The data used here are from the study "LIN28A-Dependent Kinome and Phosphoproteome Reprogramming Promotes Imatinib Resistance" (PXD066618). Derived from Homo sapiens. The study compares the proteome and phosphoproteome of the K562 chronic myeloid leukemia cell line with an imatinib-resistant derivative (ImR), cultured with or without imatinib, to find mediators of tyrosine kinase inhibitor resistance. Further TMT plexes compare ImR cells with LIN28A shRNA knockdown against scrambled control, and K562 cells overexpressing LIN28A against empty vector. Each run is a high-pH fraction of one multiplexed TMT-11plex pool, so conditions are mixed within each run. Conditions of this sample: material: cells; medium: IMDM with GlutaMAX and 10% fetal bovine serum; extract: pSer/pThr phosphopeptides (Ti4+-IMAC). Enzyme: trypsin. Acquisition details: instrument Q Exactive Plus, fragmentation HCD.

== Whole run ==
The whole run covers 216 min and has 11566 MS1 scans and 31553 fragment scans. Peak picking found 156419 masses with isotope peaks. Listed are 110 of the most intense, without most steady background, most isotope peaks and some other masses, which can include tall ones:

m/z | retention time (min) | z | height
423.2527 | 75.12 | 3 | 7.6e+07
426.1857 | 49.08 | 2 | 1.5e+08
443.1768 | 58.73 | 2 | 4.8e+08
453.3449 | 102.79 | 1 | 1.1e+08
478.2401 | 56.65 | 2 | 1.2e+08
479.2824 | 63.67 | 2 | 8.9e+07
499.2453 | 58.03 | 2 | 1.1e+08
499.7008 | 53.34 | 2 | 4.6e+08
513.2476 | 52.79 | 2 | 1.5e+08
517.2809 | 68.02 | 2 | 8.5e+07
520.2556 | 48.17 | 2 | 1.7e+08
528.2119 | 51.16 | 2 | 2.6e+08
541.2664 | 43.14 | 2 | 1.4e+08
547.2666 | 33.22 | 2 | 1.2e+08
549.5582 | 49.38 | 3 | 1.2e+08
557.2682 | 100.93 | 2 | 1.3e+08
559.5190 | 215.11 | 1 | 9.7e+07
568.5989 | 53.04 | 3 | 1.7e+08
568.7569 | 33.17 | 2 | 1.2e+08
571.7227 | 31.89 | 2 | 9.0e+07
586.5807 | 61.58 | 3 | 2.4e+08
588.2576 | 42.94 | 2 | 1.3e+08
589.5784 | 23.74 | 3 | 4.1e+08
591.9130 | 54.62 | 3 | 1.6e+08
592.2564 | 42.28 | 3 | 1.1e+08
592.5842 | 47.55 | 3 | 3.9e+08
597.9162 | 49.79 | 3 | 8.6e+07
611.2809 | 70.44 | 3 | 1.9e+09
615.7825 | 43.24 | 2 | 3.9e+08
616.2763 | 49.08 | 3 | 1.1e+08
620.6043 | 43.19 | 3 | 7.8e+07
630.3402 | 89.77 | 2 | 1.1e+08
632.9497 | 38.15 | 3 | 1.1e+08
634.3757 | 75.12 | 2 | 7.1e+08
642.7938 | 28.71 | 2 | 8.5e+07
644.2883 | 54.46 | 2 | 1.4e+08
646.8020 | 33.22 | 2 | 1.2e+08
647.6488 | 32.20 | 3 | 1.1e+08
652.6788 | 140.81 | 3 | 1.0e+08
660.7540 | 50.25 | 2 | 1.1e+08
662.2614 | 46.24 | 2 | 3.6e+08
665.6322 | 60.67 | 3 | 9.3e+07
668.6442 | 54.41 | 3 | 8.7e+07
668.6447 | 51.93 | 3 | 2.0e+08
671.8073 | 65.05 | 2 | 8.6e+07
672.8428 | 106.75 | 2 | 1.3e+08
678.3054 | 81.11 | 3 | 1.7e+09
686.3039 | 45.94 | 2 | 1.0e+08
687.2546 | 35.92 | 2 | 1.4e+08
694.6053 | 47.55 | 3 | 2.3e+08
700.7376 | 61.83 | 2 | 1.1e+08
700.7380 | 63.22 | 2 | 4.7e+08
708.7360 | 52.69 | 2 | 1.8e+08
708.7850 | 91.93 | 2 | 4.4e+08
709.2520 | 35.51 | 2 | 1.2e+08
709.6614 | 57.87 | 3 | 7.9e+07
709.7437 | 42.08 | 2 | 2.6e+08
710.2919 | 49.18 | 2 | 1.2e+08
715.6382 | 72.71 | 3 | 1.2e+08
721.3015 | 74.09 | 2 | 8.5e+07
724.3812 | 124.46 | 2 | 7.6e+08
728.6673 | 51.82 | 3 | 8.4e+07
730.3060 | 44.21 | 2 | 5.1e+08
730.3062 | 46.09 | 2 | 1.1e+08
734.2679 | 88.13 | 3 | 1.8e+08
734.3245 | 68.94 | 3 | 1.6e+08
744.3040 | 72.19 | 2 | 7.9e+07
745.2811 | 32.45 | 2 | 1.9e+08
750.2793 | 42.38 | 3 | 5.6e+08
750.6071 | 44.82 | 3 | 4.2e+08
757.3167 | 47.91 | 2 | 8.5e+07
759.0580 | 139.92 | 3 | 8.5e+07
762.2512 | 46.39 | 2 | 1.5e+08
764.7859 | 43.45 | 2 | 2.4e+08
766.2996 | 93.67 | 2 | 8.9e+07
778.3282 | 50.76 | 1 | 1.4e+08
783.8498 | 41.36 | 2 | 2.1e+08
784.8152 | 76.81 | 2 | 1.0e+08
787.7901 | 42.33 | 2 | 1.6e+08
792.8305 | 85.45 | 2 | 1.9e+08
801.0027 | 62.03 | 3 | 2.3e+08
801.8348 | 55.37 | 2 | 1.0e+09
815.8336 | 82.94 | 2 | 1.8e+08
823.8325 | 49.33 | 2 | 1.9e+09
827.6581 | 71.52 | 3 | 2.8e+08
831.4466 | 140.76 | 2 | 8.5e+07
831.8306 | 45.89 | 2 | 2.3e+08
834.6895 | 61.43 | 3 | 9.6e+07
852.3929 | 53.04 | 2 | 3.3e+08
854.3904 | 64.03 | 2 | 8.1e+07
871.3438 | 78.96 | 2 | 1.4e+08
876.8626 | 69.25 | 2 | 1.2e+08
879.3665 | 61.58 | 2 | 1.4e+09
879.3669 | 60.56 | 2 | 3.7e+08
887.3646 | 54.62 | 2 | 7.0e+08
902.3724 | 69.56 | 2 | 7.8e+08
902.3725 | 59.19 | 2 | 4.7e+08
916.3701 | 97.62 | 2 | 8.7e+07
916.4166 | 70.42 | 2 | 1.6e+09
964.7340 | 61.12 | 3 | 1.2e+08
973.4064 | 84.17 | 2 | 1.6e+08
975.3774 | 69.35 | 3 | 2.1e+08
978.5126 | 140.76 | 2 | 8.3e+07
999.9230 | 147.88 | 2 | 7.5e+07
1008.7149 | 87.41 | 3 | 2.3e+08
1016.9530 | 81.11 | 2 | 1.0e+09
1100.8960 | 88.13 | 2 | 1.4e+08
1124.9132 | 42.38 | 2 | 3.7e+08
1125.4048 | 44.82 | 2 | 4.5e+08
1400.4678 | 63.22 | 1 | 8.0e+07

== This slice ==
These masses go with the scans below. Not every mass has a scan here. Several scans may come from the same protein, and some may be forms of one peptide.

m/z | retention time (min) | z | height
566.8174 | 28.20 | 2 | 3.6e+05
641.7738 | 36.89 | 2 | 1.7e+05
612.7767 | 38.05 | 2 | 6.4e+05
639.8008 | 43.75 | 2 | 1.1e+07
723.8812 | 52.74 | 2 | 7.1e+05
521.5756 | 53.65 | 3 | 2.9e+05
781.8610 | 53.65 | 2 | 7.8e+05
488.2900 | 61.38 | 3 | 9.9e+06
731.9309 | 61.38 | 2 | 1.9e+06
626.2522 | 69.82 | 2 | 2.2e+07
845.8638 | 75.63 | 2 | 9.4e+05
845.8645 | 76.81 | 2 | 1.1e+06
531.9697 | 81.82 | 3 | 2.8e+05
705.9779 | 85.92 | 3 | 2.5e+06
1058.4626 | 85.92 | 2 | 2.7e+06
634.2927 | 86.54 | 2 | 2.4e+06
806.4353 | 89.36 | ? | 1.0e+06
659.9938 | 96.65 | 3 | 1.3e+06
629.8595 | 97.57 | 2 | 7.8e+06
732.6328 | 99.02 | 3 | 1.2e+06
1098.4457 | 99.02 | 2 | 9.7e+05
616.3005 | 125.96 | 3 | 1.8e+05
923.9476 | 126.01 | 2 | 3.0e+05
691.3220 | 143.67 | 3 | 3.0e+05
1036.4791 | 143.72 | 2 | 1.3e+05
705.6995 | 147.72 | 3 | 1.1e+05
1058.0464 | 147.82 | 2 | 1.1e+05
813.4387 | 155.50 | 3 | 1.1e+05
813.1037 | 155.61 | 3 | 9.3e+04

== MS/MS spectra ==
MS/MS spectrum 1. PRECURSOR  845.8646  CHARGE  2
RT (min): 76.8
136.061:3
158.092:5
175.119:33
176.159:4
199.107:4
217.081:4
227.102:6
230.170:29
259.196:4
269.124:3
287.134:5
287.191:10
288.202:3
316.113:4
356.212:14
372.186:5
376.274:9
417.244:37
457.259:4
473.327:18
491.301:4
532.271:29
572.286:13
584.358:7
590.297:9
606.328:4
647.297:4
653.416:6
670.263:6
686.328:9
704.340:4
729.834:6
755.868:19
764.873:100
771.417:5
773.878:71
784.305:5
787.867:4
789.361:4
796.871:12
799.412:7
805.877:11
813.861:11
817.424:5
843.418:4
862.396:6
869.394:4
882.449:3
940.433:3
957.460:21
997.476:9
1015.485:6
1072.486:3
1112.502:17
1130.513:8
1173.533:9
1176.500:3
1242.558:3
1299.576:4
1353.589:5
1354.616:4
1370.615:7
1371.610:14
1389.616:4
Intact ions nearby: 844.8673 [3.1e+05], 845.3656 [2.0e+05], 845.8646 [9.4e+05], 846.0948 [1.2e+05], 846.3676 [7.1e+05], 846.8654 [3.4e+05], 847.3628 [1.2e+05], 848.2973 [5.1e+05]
Assignments: 175.119 y(1) +R, 417.244 y(3) +IE, 532.271 y(4) +D, 647.297 y(5) +D, 287.191 b(1) +(tmt)-G, 670.263 b(4) +S(ph)TD, 784.305 b(5) +N, 158.092 y(1)-17, 287.134 y(2)-17, 843.418 y(7)-64, 957.460 y(8)-64, 1072.486 y(9)-64, 1173.533 y(10)-64, 356.212 b(2)-98, 457.259 b(3)-98, 572.286 b(4)-98, 686.328 b(5)-98, 799.412 b(6)-98, 1176.500 b(9)-98, 259.196 a(1), 796.871 precursor-98^2, 813.861 precursor-64^2, 230.170 whole tag
Matches: {"(tmt)-GS(ph)TDNLM(ox)DDIER": "90%", "(tmt)-GST(ph)DNLM(ox)DDIER": "5%"}
Positional isomers that this scan does not fully resolve.
Source protein: T-complex protein 1 subunit theta (CCT8, P50990)

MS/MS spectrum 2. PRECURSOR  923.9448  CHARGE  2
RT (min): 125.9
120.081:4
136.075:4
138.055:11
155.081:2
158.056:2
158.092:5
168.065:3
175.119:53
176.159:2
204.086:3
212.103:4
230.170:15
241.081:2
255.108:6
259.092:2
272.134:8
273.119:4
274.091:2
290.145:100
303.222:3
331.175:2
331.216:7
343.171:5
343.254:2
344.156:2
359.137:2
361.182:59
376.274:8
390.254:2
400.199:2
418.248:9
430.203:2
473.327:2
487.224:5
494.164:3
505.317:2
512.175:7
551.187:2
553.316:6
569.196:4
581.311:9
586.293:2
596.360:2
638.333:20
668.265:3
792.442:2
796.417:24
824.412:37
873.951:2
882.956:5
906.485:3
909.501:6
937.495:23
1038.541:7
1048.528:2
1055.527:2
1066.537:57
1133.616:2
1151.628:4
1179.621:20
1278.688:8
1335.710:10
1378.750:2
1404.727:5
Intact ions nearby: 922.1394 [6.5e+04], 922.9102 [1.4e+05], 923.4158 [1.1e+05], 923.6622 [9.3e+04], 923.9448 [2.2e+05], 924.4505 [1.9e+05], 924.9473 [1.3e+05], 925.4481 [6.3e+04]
Assignments: 175.119 y(1) +R, 290.145 y(2) +D, 361.182 y(3) +A, 512.175 y(4) +C(triox), 569.196 y(5) +G, 668.265 y(6) +V, 331.216 b(1) +(tmt)-T, 418.248 b(2) +S, 581.311 b(3) +Y, 638.333 b(4) +G, 824.412 b(5) +W, 937.495 b(6) +I, 1066.537 b(7) +E, 1179.621 b(8) +I, 1278.688 b(9) +V, 1335.710 b(10) +G, 158.092 y(1)-17, 272.134 y(2)-18, 273.119 y(2)-17, 343.171 y(3)-18, 344.156 y(3)-17, 494.164 y(4)-18, 551.187 y(5)-18, 1048.528 b(7)-18, 303.222 a(1), 390.254 a(2), 553.316 a(3), 796.417 a(5), 909.501 a(6), 1038.541 a(7), 1151.628 a(8), 136.075 imm Y, 230.170 whole tag
Matches: {"(tmt)-TSYGWIEIVGC(triox)ADR": "90%"}
Source protein: Glycine--tRNA ligase (GARS1, P41250)

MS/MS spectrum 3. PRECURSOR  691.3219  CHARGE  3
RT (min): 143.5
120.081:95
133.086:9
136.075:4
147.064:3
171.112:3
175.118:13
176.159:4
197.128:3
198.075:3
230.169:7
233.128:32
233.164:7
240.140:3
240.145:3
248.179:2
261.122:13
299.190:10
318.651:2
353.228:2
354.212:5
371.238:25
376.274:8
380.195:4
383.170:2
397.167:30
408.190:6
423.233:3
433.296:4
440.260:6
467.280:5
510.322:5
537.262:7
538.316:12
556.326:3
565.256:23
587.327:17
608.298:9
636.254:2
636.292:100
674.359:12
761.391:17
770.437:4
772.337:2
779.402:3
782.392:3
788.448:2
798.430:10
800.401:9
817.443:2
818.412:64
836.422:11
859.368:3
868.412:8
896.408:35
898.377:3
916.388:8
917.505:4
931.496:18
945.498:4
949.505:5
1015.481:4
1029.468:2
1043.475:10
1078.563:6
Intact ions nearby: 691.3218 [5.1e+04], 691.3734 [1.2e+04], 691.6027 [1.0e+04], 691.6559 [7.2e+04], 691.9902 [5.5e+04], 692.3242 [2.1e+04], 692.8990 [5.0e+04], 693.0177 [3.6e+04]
Assignments: 175.118 y(1) +R, 371.238 y(3) +PV, 772.337 y(6) +SFS(ph), 859.368 y(7) +S, 916.388 y(8) +G, 1029.468 y(9) +L, 397.167 b(1) +(tmt)-S(ph), 565.256 b(3) +PA, 636.292 b(4) +A, 896.408 b(6) +PY, 1043.475 b(7) +F, 353.228 y(3)-18, 354.212 y(3)-17, 440.260 y(4)-98, 587.327 y(5)-98, 674.359 y(6)-98, 761.391 y(7)-98, 818.412 y(8)-98, 898.377 y(8)-18, 931.496 y(9)-98, 1078.563 y(10)-98, 467.280 b(3)-98, 538.316 b(4)-98, 798.430 b(6)-98, 945.498 b(7)-98, 537.262 a(3), 608.298 a(4), 868.412 a(6), 1015.481 a(7), 171.112 LG internal, 197.128 PV internal, 233.128 PY-28 internal, 261.122 PY internal, 408.190 PYF internal, 120.081 imm F, 136.075 imm Y, 230.169 whole tag
Matches: {"(tmt)-S(ph)PAAPYFLGSSFS(ph)PVR": "99%"}
Source protein: Wee1-like protein kinase (WEE1, P30291)

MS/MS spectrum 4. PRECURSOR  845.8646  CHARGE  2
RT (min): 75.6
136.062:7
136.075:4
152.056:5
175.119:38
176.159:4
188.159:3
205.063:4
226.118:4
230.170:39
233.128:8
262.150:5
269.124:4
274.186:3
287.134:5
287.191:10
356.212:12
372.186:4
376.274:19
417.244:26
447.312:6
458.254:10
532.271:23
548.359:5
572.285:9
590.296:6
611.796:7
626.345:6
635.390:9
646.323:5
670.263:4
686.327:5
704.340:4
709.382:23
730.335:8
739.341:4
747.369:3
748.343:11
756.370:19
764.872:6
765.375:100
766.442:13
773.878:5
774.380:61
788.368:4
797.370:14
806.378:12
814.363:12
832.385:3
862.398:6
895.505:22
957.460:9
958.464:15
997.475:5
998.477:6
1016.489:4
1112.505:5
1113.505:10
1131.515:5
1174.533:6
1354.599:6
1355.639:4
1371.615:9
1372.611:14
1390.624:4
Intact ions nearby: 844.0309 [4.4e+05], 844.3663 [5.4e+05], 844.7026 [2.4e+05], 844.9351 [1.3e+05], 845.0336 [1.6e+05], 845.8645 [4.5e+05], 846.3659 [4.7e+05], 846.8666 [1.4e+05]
The same precursor as scan 1. The peaks in common include scan 1's b(1), b(4), y(1), y(3) and y(4).
Assignments: 175.119 y(1) +R, 417.244 y(3) +IE, 532.271 y(4) +D, 287.191 b(1) +(tmt)-G, 670.263 b(4) +S(ph)TD, 287.134 y(2)-17, 730.335 y(6)-64, 957.460 y(8)-64, 356.212 b(2)-98, 572.285 b(4)-98, 686.327 b(5)-98, 230.170 whole tag
Matches: {"(tmt)-GS(ph)TDNLM(ox)DDIER": "90%", "(tmt)-GST(ph)DNLM(ox)DDIER": "5%"}
Positional isomers that this scan does not fully resolve.
Source protein: T-complex protein 1 subunit theta (CCT8, P50990)

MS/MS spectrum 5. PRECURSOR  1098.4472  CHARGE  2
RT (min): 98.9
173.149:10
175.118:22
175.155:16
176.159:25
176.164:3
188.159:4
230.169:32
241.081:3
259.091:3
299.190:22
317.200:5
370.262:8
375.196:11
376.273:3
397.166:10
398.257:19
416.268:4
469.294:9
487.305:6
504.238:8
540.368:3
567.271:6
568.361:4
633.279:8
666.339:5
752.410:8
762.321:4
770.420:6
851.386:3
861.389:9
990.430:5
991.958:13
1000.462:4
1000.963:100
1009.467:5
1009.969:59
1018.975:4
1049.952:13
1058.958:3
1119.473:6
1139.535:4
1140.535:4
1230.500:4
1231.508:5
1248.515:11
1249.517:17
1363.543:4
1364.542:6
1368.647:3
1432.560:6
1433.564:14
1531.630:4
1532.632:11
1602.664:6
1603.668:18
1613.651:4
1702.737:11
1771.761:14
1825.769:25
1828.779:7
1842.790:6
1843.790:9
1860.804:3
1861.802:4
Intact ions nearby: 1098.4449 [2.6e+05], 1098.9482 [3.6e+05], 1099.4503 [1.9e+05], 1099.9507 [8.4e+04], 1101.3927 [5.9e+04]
Assignments: 175.118 y(1) +R, 375.196 y(3) +AE, 504.238 y(4) +E, 633.279 y(5) +E, 762.321 y(6) +E, 861.389 y(7) +V, 990.430 y(8) +E, 1119.473 y(9) +E, 1248.515 y(10) +E, 1363.543 y(11) +D, 397.166 b(1) +(tmt)-S(ph), 567.271 b(3) +VA, 666.339 b(4) +V, 1230.500 y(10)-18, 1432.560 y(12)-98, 1531.630 y(13)-98, 1602.664 y(14)-98, 398.257 b(2)-98, 469.294 b(3)-98, 568.361 b(4)-98, 230.169 whole tag, 1231.508 y(10)-18 isotope, 1364.542 y(11) isotope
Matches: {"(tmt)-S(ph)VAVS(ph)DEEEVEEEAER": "99%"}
Source protein: ATPase MORC2 (MORC2, Q9Y6X9)

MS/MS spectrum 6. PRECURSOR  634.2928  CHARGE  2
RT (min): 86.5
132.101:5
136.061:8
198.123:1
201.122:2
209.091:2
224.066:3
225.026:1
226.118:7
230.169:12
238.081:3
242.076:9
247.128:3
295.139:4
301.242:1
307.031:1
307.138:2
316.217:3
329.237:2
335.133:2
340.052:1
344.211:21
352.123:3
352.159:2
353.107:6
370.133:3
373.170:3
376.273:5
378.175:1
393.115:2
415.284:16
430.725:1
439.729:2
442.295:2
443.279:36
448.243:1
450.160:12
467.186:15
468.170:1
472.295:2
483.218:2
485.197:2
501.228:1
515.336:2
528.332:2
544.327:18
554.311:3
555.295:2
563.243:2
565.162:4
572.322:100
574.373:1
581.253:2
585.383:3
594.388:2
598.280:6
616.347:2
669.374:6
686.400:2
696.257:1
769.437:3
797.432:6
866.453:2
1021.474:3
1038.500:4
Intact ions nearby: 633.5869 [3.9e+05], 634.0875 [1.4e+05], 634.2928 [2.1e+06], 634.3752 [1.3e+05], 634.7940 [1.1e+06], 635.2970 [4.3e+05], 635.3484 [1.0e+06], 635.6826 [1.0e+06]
Assignments: 132.101 y(1) +L, 247.128 y(2) +D, 696.257 y(6), 344.211 b(1) +(tmt)-N, 443.279 b(2) +V, 572.322 b(3) +E, 669.374 b(4) +P, 797.432 b(5) +Q, 373.170 y(4)-98, 501.228 y(5)-98, 598.280 y(6)-98, 554.311 b(3)-18, 555.295 b(3)-17, 866.453 b(6)-98, 1038.500 b(8)-98, 316.217 a(1), 415.284 a(2), 544.327 a(3), 769.437 a(5), 198.123 PQ-28 internal, 225.026 S(ph)G internal, 226.118 PQ internal, 340.052 S(ph)GD internal, 393.115 PQS(ph) internal, 565.162 PQS(ph)GD internal, 230.169 whole tag
Matches: {"(tmt)-NVEPQS(ph)GDL": "99%"}
Source protein: Sorting nexin-29 (SNX29, Q8TEQ0)

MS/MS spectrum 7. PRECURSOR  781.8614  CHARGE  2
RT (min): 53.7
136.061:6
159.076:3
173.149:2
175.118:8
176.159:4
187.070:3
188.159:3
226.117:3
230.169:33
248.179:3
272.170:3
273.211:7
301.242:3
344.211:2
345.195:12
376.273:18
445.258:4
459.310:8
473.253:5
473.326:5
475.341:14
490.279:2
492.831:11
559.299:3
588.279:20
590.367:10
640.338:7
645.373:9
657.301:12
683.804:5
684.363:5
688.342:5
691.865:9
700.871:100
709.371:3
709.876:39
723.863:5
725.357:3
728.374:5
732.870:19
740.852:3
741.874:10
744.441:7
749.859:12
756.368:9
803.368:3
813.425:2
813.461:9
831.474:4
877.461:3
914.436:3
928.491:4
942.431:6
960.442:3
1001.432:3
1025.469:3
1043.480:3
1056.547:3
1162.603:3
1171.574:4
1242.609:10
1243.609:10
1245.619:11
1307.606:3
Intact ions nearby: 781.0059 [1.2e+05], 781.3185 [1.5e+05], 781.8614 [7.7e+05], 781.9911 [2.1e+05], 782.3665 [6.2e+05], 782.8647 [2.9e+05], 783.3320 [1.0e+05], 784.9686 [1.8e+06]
Assignments: 376.273 y(1) +K(tmt), 709.371 y(4) +GEM(ox), 345.195 b(1) +(tmt)-D, 473.253 b(2) +Q, 588.279 b(3) +D, 459.310 y(2)-64, 645.373 y(4)-64, 744.441 y(5)-64, 877.461 y(6)-98, 657.301 b(4)-98, 756.368 b(5)-98, 942.431 b(7)-98, 445.258 a(2), 732.870 precursor-98^2, 749.859 precursor-64^2, 230.169 whole tag
Matches: {"(tmt)-DQDS(ph)VGEM(ox)K(tmt)": "99%"}
Source protein: Ribosome quality control complex subunit NEMF (NEMF, O60524)

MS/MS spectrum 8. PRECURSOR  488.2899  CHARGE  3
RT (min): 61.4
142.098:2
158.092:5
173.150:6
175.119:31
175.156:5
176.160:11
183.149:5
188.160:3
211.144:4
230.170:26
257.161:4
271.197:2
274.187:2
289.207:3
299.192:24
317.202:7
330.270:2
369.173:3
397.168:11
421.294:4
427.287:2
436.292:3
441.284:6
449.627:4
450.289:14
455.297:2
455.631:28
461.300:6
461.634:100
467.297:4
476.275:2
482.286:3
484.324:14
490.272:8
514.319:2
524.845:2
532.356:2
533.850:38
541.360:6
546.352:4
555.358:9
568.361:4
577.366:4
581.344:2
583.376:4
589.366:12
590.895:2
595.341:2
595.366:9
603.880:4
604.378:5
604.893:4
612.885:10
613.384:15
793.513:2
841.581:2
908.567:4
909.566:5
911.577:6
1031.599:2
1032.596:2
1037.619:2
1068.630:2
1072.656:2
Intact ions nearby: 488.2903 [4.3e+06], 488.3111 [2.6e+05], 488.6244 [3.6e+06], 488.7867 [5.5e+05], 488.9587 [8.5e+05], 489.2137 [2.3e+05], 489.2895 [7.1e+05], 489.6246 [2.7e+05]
Assignments: 175.119 y(1) +R, 274.187 y(2) +V, 484.324 y(4) +PI, 841.581 y(5) +K(tmt), 421.294 y(5)^2, 533.850 y(7)^2 +PQ, 397.168 b(1) +(tmt)-S(ph), 490.272 b(4)^2 +PQK(tmt), 595.341 b(6)^2 +PI, 158.092 y(1)-17, 257.161 y(2)-17, 467.297 y(4)-17, 441.284 b(4)-98^2, 546.352 b(6)-98^2, 369.173 a(1), 455.631 precursor-98^3, 482.286 precursor-18^3, 583.376 PQK(tmt) internal, 793.513 PQK(tmt)PI internal, 230.170 whole tag
Matches: {"(tmt)-S(ph)PQK(tmt)PIVR": "99%"}
Source protein: Serine/threonine-protein kinase B-raf (BRAF, P15056)

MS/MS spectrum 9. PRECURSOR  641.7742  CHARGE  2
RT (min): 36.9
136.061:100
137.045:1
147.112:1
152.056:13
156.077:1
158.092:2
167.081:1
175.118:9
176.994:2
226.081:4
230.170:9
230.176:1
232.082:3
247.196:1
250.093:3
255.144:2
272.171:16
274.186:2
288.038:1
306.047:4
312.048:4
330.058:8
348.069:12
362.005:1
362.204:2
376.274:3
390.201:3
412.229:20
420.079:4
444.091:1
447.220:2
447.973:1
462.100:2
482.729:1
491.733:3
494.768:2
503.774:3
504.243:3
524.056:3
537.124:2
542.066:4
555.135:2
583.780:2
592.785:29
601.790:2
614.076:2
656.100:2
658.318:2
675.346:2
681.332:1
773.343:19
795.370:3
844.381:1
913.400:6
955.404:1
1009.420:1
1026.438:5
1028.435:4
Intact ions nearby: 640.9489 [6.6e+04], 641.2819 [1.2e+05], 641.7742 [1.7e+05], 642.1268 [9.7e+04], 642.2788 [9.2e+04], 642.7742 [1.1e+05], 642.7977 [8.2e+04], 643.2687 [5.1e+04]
Assignments: 175.118 y(1) +R, 272.171 y(2) +P, 390.201 b(1) +(tmt)-C(cam), 447.220 b(2) +G, 504.243 b(3) +G, 658.318 b(5) +PG, 773.343 b(6) +D, 844.381 b(7) +A, 158.092 y(1)-17, 255.144 y(2)-17, 412.229 y(4)-98, 681.332 y(7)-98, 795.370 y(9)-98, 913.400 b(8)-98, 362.204 a(1), 592.785 precursor-98^2, 230.170 whole tag
Matches: {"(tmt)-C(cam)GGPGDAS(ph)PR": "99%"}
Source protein: Wee1-like protein kinase (WEE1, P30291)

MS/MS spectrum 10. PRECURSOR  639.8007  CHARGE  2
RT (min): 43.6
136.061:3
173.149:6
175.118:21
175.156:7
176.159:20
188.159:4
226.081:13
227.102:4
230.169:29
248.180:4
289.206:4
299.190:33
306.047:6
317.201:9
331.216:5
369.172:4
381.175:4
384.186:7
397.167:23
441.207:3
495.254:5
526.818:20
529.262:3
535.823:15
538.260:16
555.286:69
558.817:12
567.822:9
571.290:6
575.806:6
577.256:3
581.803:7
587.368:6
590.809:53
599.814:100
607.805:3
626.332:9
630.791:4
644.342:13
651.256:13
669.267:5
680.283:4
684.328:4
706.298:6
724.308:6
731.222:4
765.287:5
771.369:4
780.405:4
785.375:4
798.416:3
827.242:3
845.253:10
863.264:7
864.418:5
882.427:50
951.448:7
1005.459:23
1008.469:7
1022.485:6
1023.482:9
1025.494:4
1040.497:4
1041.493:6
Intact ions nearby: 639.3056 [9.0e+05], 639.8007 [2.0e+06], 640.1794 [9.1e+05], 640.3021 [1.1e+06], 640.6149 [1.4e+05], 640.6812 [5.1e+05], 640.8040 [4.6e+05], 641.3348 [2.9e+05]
Assignments: 175.118 y(1) +R, 555.286 y(5), 684.328 y(6) +E, 785.375 y(7) +T, 882.427 y(8) +P, 397.167 b(1) +(tmt)-S(ph), 724.308 b(4) +PTE, 384.186 y(3)-17, 441.207 y(4)-17, 538.260 y(5)-17, 864.418 y(8)-18, 577.256 b(3)-18, 626.332 b(4)-98, 706.298 b(4)-18, 780.405 b(6)-98, 369.172 a(1), 590.809 precursor-98^2, 630.791 precursor-18^2, 381.175 EPGP internal, 230.169 whole tag
Matches: {"(tmt)-S(ph)PTEPGPER": "99%"}
Source protein: Wee1-like protein kinase (WEE1, P30291)

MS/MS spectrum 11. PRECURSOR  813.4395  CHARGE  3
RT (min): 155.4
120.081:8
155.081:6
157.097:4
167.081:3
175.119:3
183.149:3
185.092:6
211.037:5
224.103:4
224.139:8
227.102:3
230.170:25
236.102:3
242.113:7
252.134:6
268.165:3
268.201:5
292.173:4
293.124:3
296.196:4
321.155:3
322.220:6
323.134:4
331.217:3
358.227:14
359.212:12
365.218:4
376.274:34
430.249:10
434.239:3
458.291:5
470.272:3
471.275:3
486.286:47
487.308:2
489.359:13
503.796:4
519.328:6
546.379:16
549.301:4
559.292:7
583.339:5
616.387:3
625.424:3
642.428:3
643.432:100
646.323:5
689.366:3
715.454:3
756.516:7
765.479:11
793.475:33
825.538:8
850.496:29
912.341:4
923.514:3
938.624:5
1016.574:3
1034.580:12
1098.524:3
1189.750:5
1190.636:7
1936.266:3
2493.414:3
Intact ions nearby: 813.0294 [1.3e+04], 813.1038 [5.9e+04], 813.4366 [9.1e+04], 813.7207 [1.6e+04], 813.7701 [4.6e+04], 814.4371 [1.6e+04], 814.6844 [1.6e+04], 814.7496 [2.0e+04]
Assignments: 376.274 y(1) +K(tmt), 489.359 y(2) +L, 546.379 y(3) +G, 643.432 y(4) +P, 322.220 y(4)^2, 756.516 y(5) +L, 923.514 y(6) +S(ph), 358.227 b(1) +(tmt)-Q, 486.286 b(2) +Q, 583.339 b(3) +P, 793.475 b(5) +PL, 850.496 b(6) +G, 1034.580 b(8) +PS, 625.424 y(4)-18, 825.538 y(6)-98, 938.624 y(7)-98, 1016.574 b(8)-18, 1190.636 b(10)-98, 458.291 a(2), 765.479 a(5), 155.081 GP internal, 157.097 PS-28 internal, 167.081 PS-18 internal, 185.092 PS internal, 224.103 GPS-18 internal, 242.113 GPS internal, 268.165 PLG internal, 365.218 PPLG internal, 549.301 PPLGPS internal, 230.170 whole tag
Matches: {"(tmt)-QQPPLGPSSS(ph)LLS(ph)LPGLK(tmt) with an M+1 precursor": "65%", "(tmt)-QQPPLGPSS(ph)SLLS(ph)LPGLK(tmt) with an M+1 precursor": "30%"}
Positional isomers that this scan does not fully resolve.
Source protein: TBC1 domain family member 10B (TBC1D10B, Q4KMP7)

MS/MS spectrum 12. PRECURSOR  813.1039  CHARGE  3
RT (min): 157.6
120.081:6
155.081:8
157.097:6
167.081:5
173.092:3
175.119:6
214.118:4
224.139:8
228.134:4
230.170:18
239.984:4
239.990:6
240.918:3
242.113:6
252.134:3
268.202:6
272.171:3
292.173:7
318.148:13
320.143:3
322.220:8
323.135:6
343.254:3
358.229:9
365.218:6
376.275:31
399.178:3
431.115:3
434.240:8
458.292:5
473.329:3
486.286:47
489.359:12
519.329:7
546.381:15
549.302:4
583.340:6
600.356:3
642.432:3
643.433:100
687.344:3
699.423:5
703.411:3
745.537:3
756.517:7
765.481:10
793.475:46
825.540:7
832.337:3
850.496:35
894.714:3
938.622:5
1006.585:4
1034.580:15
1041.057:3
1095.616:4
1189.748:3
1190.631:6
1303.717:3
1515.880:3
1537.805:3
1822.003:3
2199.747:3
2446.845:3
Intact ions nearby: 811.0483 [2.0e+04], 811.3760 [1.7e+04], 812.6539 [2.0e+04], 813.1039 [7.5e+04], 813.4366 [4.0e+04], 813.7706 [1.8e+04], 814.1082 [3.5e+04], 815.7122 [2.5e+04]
Assignments: 376.275 y(1) +K(tmt), 489.359 y(2) +L, 546.381 y(3) +G, 643.433 y(4) +P, 322.220 y(4)^2, 756.517 y(5) +L, 358.229 b(1) +(tmt)-Q, 486.286 b(2) +Q, 583.340 b(3) +P, 793.475 b(5) +PL, 850.496 b(6) +G, 1034.580 b(8) +PS, 825.540 y(6)-98, 938.622 y(7)-98, 1190.631 b(10)-98, 1303.717 b(11)-98, 458.292 a(2), 765.481 a(5), 1006.585 a(8), 155.081 GP internal, 242.113 GPS internal, 365.218 PPLG internal, 549.302 PPLGPS internal, 230.170 whole tag
Matches: {"(tmt)-QQPPLGPSSS(ph)LLS(ph)LPGLK(tmt)": "60%", "(tmt)-QQPPLGPSS(ph)SLLS(ph)LPGLK(tmt)": "40%"}
Positional isomers that this scan does not fully resolve.
Source protein: TBC1 domain family member 10B (TBC1D10B, Q4KMP7)

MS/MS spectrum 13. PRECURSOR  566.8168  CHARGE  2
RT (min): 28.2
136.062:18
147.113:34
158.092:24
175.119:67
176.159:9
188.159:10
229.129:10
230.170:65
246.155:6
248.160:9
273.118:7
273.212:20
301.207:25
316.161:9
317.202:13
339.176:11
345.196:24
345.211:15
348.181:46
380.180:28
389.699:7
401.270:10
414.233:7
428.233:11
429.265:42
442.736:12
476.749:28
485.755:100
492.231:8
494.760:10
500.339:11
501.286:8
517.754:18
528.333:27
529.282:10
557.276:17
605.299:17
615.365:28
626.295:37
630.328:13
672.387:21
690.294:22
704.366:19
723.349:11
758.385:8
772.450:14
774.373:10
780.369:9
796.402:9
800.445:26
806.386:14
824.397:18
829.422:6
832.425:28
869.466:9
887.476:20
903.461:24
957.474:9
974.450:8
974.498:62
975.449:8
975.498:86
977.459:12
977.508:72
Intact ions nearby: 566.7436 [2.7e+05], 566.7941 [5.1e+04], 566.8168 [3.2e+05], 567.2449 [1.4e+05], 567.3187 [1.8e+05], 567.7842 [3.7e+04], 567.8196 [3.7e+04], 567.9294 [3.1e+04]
Assignments: 175.119 y(1) +R, 246.155 y(2) +A, 605.299 y(6), 704.366 y(7) +V, 832.425 y(8) +Q, 301.207 b(1) +(tmt)-A, 429.265 b(2) +Q, 528.333 b(3) +V, 615.365 b(4) +S, 672.387 b(5) +G, 800.445 b(6) +Q, 887.476 b(7) +S, 158.092 y(1)-17, 229.129 y(2)-17, 316.161 y(3)-17, 869.466 b(7)-18, 273.212 a(1), 401.270 a(2), 500.339 a(3), 772.450 a(6), 273.118 SGQ internal, 230.170 whole tag
Matches: {"(tmt)-AQVSGQSAR": "99%"}
Source protein: Glycine--tRNA ligase (GARS1, P41250)

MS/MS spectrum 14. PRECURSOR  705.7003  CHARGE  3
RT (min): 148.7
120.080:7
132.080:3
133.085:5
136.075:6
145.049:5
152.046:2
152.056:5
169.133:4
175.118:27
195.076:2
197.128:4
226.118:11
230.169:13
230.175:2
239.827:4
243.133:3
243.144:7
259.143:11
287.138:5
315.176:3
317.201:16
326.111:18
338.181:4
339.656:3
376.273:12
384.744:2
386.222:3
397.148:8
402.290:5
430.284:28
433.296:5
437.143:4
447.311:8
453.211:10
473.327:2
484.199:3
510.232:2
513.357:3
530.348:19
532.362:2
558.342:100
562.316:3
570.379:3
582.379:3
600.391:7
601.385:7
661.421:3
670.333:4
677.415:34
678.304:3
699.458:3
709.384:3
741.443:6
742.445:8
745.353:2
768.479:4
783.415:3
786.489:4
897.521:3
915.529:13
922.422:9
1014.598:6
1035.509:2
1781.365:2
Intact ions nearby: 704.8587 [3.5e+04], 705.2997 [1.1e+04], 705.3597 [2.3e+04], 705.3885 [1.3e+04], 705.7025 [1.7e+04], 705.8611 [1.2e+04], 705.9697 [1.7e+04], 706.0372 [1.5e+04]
Assignments: 175.118 y(1) +R, 326.111 y(2) +C(triox), 397.148 y(3) +A, 510.232 y(4) +I, 513.357 b(3) +(tmt)-IGL, 600.391 b(4) +S, 699.458 b(5) +V, 786.489 b(6) +S, 915.529 b(7) +E, 1014.598 b(8) +V, 582.379 b(4)-18, 768.479 b(6)-18, 897.521 b(7)-18, 136.075 imm Y, 230.169 whole tag
Matches: {"(tmt)-IGLSVSEVIEGYEIAC(triox)R": "90%"}
Source protein: T-complex protein 1 subunit theta (CCT8, P50990)

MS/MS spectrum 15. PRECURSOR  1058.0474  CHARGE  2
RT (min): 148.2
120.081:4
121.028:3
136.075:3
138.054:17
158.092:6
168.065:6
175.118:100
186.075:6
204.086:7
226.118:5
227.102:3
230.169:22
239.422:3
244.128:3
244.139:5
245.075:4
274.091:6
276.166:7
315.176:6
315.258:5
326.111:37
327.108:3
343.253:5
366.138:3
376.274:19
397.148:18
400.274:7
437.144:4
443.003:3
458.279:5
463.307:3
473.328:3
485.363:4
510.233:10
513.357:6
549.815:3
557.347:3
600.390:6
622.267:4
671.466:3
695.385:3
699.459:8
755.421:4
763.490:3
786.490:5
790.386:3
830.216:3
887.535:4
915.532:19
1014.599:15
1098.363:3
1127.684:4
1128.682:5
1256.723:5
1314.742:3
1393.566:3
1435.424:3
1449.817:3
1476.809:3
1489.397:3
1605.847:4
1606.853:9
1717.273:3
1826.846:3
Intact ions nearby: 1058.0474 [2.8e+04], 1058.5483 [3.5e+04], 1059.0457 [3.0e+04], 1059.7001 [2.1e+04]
The same neutral mass as scan 14, in a different charge state and at about the same time. Shared peaks include scan 14's b(5), b(6), b(7), b(8), y(1), y(2), y(3) and y(4).
Assignments: 175.118 y(1) +R, 326.111 y(2) +C(triox), 397.148 y(3) +A, 510.233 y(4) +I, 343.253 b(1) +(tmt)-I, 400.274 b(2) +G, 513.357 b(3) +L, 600.390 b(4) +S, 699.459 b(5) +V, 786.490 b(6) +S, 915.532 b(7) +E, 1014.599 b(8) +V, 1127.684 b(9) +I, 1256.723 b(10) +E, 1476.809 b(12) +GY, 1605.847 b(13) +E, 158.092 y(1)-17, 315.258 a(1), 485.363 a(3), 671.466 a(5), 887.535 a(7), 136.075 imm Y, 230.169 whole tag, 1128.682 b(9) isotope
Matches: {"(tmt)-IGLSVSEVIEGYEIAC(triox)R": "90%"}
Source protein: T-complex protein 1 subunit theta (CCT8, P50990)

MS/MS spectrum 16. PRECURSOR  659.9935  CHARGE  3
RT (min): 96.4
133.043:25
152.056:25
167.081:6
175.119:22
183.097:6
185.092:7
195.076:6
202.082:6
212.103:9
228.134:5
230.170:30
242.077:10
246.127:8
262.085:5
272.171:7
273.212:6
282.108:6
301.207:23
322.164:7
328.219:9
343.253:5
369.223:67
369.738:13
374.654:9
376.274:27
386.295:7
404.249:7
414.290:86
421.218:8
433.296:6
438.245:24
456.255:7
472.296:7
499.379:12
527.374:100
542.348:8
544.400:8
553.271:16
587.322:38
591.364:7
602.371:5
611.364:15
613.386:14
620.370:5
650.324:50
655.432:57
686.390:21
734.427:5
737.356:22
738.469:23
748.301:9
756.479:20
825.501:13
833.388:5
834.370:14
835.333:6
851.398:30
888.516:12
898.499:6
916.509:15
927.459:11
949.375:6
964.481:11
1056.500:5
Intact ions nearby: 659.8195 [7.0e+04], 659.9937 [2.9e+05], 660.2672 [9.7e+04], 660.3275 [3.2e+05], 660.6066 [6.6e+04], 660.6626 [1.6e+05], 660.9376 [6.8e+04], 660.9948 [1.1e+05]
Assignments: 175.119 y(1) +R, 272.171 y(2) +P, 369.223 y(3) +P, 748.301 y(6) +PDS(ph), 374.654 y(6)^2, 835.333 y(7) +S, 949.375 y(8) +N, 301.207 b(1) +(tmt)-A, 414.290 b(2) +L, 527.374 b(3) +I, 655.432 b(4) +Q, 756.479 b(5) +T, 916.509 b(6) +C(cam), 438.245 y(4)-98, 553.271 y(5)-98, 650.324 y(6)-98, 737.356 y(7)-98, 851.398 y(8)-98, 964.481 y(9)-98, 738.469 b(5)-18, 898.499 b(6)-18, 273.212 a(1), 386.295 a(2), 499.379 a(3), 888.516 a(6), 167.081 SP-18 internal, 185.092 SP internal, 202.082 NS internal, 228.134 LN internal, 262.085 TC(cam) internal, 133.043 imm C(cam), 230.170 whole tag
Matches: {"(tmt)-ALIQTC(cam)LNSPDS(ph)PPR": "99%"}
Source protein: Serum response factor (SRF, P11831)

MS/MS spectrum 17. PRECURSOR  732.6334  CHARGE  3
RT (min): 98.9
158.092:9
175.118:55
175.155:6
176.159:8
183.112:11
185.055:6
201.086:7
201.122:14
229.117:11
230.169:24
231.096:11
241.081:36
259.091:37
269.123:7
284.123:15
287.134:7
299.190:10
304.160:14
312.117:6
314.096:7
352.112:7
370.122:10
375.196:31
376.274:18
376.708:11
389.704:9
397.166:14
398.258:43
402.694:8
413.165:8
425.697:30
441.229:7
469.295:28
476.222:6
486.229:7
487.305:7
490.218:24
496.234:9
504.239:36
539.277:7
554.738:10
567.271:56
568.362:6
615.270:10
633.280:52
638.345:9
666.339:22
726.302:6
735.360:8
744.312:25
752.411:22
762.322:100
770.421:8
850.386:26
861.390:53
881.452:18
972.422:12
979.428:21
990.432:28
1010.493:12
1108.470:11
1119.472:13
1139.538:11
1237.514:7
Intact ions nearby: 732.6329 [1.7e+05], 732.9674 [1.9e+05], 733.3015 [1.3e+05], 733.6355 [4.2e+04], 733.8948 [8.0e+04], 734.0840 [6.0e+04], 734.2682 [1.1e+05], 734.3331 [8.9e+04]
Same neutral mass as scan 5, at another charge and at about the same time. Recurring here: scan 5's y(1), y(3), y(4), y(5), y(6), y(7), y(8) and y(9).
Assignments: 175.118 y(1) +R, 304.160 y(2) +E, 375.196 y(3) +A, 504.239 y(4) +E, 633.280 y(5) +E, 762.322 y(6) +E, 861.390 y(7) +V, 990.432 y(8) +E, 1119.472 y(9) +E, 397.166 b(1) +(tmt)-S(ph), 496.234 b(2) +V, 567.271 b(3) +A, 666.339 b(4) +V, 158.092 y(1)-17, 287.134 y(2)-17, 486.229 y(4)-18, 615.270 y(5)-18, 744.312 y(6)-18, 972.422 y(8)-18, 398.258 b(2)-98, 469.295 b(3)-98, 568.362 b(4)-98, 735.360 b(5)-98, 850.386 b(6)-98, 979.428 b(7)-98, 1108.470 b(8)-98, 1237.514 b(9)-98, 539.277 a(3), 638.345 a(4), 201.086 EA internal, 201.122 EV-28 internal, 229.117 EV internal, 231.096 EE-28 internal, 241.081 EE-18 internal, 259.091 EE internal, 230.169 whole tag
Matches: {"(tmt)-S(ph)VAVS(ph)DEEEVEEEAER": "99%"}
Source protein: ATPase MORC2 (MORC2, Q9Y6X9)

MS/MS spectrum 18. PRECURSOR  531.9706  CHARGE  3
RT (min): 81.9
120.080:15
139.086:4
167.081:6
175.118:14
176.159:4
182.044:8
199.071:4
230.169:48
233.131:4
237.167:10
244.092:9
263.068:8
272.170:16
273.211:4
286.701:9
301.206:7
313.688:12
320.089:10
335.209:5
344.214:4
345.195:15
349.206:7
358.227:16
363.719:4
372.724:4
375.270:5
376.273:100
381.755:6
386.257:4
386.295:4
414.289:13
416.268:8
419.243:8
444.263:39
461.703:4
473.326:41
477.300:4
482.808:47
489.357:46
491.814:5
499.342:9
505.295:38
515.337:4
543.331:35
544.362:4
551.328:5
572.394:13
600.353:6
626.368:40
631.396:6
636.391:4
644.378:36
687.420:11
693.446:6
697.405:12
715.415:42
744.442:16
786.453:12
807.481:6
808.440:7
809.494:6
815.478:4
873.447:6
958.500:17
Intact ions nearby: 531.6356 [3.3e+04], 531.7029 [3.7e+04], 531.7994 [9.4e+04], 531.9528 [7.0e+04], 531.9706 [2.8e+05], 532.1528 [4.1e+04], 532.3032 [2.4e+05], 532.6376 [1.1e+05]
Assignments: 376.273 y(1) +K(tmt), 489.357 y(2) +L, 636.391 y(3) +M(ox), 808.440 y(5) +GD, 345.195 b(1) +(tmt)-D, 444.263 b(2) +V, 543.331 b(3) +V, 644.378 b(4) +T, 715.415 b(5) +A, 786.453 b(6) +A, 958.500 b(8) +GD, 572.394 y(3)-64, 744.442 y(5)-64, 815.478 y(6)-64, 626.368 b(4)-18, 697.405 b(5)-18, 416.268 a(2), 515.337 a(3), 687.420 a(5), 244.092 AGD internal, 263.068 DM(ox) internal, 320.089 GDM(ox) internal, 230.169 whole tag
Matches: {"(tmt)-DVVTAAGDM(ox)LK(tmt)": "99%"}
Source protein: Prosaposin (PSAP, P07602)

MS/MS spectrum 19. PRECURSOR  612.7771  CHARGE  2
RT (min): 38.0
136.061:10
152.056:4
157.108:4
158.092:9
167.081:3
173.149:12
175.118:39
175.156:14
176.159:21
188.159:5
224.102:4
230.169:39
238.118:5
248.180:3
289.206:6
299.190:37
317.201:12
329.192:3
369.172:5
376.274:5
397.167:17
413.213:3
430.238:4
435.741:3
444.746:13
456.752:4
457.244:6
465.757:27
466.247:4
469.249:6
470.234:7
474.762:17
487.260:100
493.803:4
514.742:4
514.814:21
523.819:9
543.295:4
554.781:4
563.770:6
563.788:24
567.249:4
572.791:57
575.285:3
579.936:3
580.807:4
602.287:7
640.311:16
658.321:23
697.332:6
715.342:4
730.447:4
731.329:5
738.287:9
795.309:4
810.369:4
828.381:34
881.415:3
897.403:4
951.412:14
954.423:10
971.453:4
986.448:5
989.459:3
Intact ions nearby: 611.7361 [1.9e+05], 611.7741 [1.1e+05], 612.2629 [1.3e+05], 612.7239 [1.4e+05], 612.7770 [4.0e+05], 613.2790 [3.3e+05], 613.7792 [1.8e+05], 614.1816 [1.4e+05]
Assignments: 175.118 y(1) +R, 430.238 y(4) +PSA, 487.260 y(5) +G, 602.287 y(6) +D, 731.329 y(7) +E, 828.381 y(8) +P, 397.167 b(1) +(tmt)-S(ph), 738.287 b(4) +PED, 795.309 b(5) +G, 157.108 y(1)-18, 158.092 y(1)-17, 413.213 y(4)-17, 469.249 y(5)-18, 470.234 y(5)-17, 810.369 y(8)-18, 640.311 b(4)-98, 697.332 b(5)-98, 881.415 b(7)-98, 369.172 a(1), 563.788 precursor-98^2, 230.169 whole tag
Matches: {"(tmt)-S(ph)PEDGPSAR": "99%"}
Source protein: Arf-GAP with SH3 domain, ANK repeat and PH domain-containing protein 3 (ASAP3, Q8TDY4)

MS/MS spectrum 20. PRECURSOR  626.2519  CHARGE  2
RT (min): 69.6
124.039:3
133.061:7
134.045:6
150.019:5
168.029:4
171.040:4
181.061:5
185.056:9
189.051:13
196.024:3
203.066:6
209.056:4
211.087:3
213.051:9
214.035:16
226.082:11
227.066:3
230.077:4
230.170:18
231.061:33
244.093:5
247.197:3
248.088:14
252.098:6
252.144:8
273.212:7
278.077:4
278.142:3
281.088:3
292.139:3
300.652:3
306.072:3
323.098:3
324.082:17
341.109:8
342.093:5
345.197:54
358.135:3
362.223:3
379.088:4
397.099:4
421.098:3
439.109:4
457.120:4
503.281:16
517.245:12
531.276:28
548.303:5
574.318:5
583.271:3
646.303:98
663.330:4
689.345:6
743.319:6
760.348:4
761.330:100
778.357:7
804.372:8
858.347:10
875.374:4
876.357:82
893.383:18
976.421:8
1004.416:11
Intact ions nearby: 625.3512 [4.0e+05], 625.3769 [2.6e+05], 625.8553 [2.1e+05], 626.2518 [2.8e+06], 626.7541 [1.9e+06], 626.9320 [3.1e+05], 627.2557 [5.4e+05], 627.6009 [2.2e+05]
Assignments: 134.045 y(1) +D, 248.088 y(2) +N, 345.197 b(1) +(tmt)-D, 531.276 b(2) +W, 646.303 b(3) +D, 761.330 b(4) +D, 876.357 b(5) +D, 1004.416 b(6) +Q, 230.077 y(2)-18, 231.061 y(2)-17, 358.135 y(3)-18, 743.319 b(4)-18, 858.347 b(5)-18, 503.281 a(2), 976.421 a(6), 244.093 DQ internal, 230.170 whole tag
Matches: {"(tmt)-DWDDDQND": "99%"}
Source protein: T-complex protein 1 subunit theta (CCT8, P50990)

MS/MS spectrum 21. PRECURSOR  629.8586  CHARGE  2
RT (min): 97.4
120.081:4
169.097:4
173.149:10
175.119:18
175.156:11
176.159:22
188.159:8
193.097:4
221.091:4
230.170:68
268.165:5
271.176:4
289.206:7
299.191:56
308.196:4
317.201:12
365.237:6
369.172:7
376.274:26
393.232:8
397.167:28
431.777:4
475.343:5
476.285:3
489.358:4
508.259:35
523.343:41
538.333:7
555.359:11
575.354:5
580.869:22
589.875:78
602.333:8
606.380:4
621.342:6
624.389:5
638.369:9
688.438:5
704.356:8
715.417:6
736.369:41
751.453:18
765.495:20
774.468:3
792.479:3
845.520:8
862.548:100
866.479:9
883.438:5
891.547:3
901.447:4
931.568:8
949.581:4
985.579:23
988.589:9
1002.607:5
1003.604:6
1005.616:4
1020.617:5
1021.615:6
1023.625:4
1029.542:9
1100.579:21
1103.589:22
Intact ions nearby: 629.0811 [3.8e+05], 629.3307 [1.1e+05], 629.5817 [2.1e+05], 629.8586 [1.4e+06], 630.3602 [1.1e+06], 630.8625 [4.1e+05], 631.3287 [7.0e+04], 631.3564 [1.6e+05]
Assignments: 175.119 y(1) +R, 555.359 y(5), 765.495 y(7) +PL, 862.548 y(8) +P, 431.777 y(8)^2, 397.167 b(1) +(tmt)-S(ph), 704.356 b(4) +PPL, 271.176 y(2)-17, 538.333 y(5)-17, 845.520 y(8)-17, 606.380 b(4)-98, 774.468 b(6)-98, 369.172 a(1), 580.869 precursor-98^2, 621.342 precursor-17^2, 268.165 PAV internal, 308.196 PPL internal, 476.285 PPLPA internal, 575.354 PPLPAV internal, 230.170 whole tag
Matches: {"(tmt)-S(ph)PPLPAVIR": "99%"}
Source protein: ATPase MORC2 (MORC2, Q9Y6X9)

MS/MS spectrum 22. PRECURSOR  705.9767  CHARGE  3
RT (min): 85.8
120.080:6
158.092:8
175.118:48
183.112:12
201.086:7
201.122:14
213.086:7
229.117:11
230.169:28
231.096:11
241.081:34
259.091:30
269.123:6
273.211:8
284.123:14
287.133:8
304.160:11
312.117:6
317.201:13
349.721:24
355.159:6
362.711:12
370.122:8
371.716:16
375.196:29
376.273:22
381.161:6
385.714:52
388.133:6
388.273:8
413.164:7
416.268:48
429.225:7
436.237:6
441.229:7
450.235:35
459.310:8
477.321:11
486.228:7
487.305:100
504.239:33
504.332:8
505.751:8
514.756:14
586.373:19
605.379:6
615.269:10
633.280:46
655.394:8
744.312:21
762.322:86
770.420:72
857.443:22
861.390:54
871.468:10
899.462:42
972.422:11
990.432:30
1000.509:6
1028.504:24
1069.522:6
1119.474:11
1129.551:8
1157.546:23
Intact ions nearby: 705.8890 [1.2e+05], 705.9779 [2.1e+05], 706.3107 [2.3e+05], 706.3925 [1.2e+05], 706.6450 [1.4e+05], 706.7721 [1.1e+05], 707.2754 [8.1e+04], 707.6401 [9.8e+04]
Compared with scan 17, the neutral mass is about 79.97 Da lighter. The peaks in common include scan 17's y(2), y(3), y(4), y(5), y(6), y(7), y(8) and y(9). Moved by the same mass: scan 17's b(1) to 317.201, b(2) to 416.268, b(3) to 487.305, b(4) to 586.373.
Assignments: 175.118 y(1) +R, 304.160 y(2) +E, 375.196 y(3) +A, 504.239 y(4) +E, 633.280 y(5) +E, 762.322 y(6) +E, 861.390 y(7) +V, 990.432 y(8) +E, 1119.474 y(9) +E, 317.201 b(1) +(tmt)-S, 416.268 b(2) +V, 487.305 b(3) +A, 586.373 b(4) +V, 158.092 y(1)-17, 287.133 y(2)-17, 486.228 y(4)-18, 615.269 y(5)-18, 744.312 y(6)-18, 972.422 y(8)-18, 655.394 b(5)-98, 770.420 b(6)-98, 899.462 b(7)-98, 1028.504 b(8)-98, 1157.546 b(9)-98, 388.273 a(2), 459.310 a(3), 201.086 EA internal, 201.122 EV-28 internal, 229.117 EV internal, 231.096 EE-28 internal, 241.081 EE-18 internal, 259.091 EE internal, 370.122 EEE-18 internal, 388.133 EEE internal, 230.169 whole tag
Matches: {"(tmt)-SVAVS(ph)DEEEVEEEAER": "99%"}
Source protein: ATPase MORC2 (MORC2, Q9Y6X9)

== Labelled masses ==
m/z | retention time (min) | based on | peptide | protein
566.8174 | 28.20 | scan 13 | (tmt)-AQVSGQSAR | GARS1
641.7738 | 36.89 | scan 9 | (tmt)-C(cam)GGPGDAS(ph)PR | WEE1
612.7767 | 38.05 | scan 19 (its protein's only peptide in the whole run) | (tmt)-S(ph)PEDGPSAR | ASAP3 (rests on one peptide)
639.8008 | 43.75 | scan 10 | (tmt)-S(ph)PTEPGPER | WEE1
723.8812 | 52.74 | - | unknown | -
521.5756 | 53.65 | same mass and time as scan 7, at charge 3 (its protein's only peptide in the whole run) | (tmt)-DQDS(ph)VGEM(ox)K(tmt) | NEMF (rests on one peptide)
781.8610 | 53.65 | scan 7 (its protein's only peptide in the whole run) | (tmt)-DQDS(ph)VGEM(ox)K(tmt) | NEMF (rests on one peptide)
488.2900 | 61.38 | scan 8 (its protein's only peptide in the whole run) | (tmt)-S(ph)PQK(tmt)PIVR | BRAF (rests on one peptide)
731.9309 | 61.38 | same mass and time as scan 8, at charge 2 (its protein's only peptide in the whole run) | (tmt)-S(ph)PQK(tmt)PIVR | BRAF (rests on one peptide)
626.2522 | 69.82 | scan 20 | (tmt)-DWDDDQND | CCT8
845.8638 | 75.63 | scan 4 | (tmt)-GS(ph)TDNLM(ox)DDIER (site uncertain) | CCT8
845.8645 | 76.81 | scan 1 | (tmt)-GS(ph)TDNLM(ox)DDIER (site uncertain) | CCT8
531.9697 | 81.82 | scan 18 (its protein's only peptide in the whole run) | (tmt)-DVVTAAGDM(ox)LK(tmt) | PSAP (rests on one peptide)
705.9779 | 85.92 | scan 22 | (tmt)-SVAVS(ph)DEEEVEEEAER | MORC2
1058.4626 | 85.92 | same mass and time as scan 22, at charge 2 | (tmt)-SVAVS(ph)DEEEVEEEAER | MORC2
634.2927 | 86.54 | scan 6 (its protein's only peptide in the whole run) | (tmt)-NVEPQS(ph)GDL | SNX29 (rests on one peptide)
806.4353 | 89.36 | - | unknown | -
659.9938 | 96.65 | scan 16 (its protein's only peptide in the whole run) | (tmt)-ALIQTC(cam)LNSPDS(ph)PPR | SRF (rests on one peptide)
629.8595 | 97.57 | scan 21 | (tmt)-S(ph)PPLPAVIR | MORC2
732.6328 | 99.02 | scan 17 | (tmt)-S(ph)VAVS(ph)DEEEVEEEAER | MORC2
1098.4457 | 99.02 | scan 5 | (tmt)-S(ph)VAVS(ph)DEEEVEEEAER | MORC2
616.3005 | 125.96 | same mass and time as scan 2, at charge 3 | (tmt)-TSYGWIEIVGC(triox)ADR | GARS1
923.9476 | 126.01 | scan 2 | (tmt)-TSYGWIEIVGC(triox)ADR | GARS1
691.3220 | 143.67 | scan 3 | (tmt)-S(ph)PAAPYFLGSSFS(ph)PVR | WEE1
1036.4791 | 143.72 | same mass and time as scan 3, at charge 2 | (tmt)-S(ph)PAAPYFLGSSFS(ph)PVR | WEE1
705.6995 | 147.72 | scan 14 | (tmt)-IGLSVSEVIEGYEIAC(triox)R | CCT8
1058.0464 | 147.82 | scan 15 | (tmt)-IGLSVSEVIEGYEIAC(triox)R | CCT8
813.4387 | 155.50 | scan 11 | (tmt)-QQPPLGPSSS(ph)LLS(ph)LPGLK(tmt) with an M+1 precursor (site uncertain) | TBC1D10B
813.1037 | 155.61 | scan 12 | (tmt)-QQPPLGPSSS(ph)LLS(ph)LPGLK(tmt) (site uncertain) | TBC1D10B

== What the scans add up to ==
- Scans 1, 4, 14, 15 and 20: 3 peptides of T-complex protein 1 subunit theta (CCT8, P50990). These scans cover residues 121-137, 379-390 and 541-548 of its 548 residues.
- Scans 2 and 13: 2 peptides of Glycine--tRNA ligase (GARS1, P41250). These scans cover residues 380-388 and 451-464 of its 739 residues.
- Scans 3, 9 and 10: 3 peptides of Wee1-like protein kinase (WEE1, P30291). These scans cover residues 67-75 and 127-152 of its 646 residues.
- Scans 5, 17, 21 and 22: 2 peptides of ATPase MORC2 (MORC2, Q9Y6X9). These scans cover residues 615-623 and 739-754 of its 1032 residues.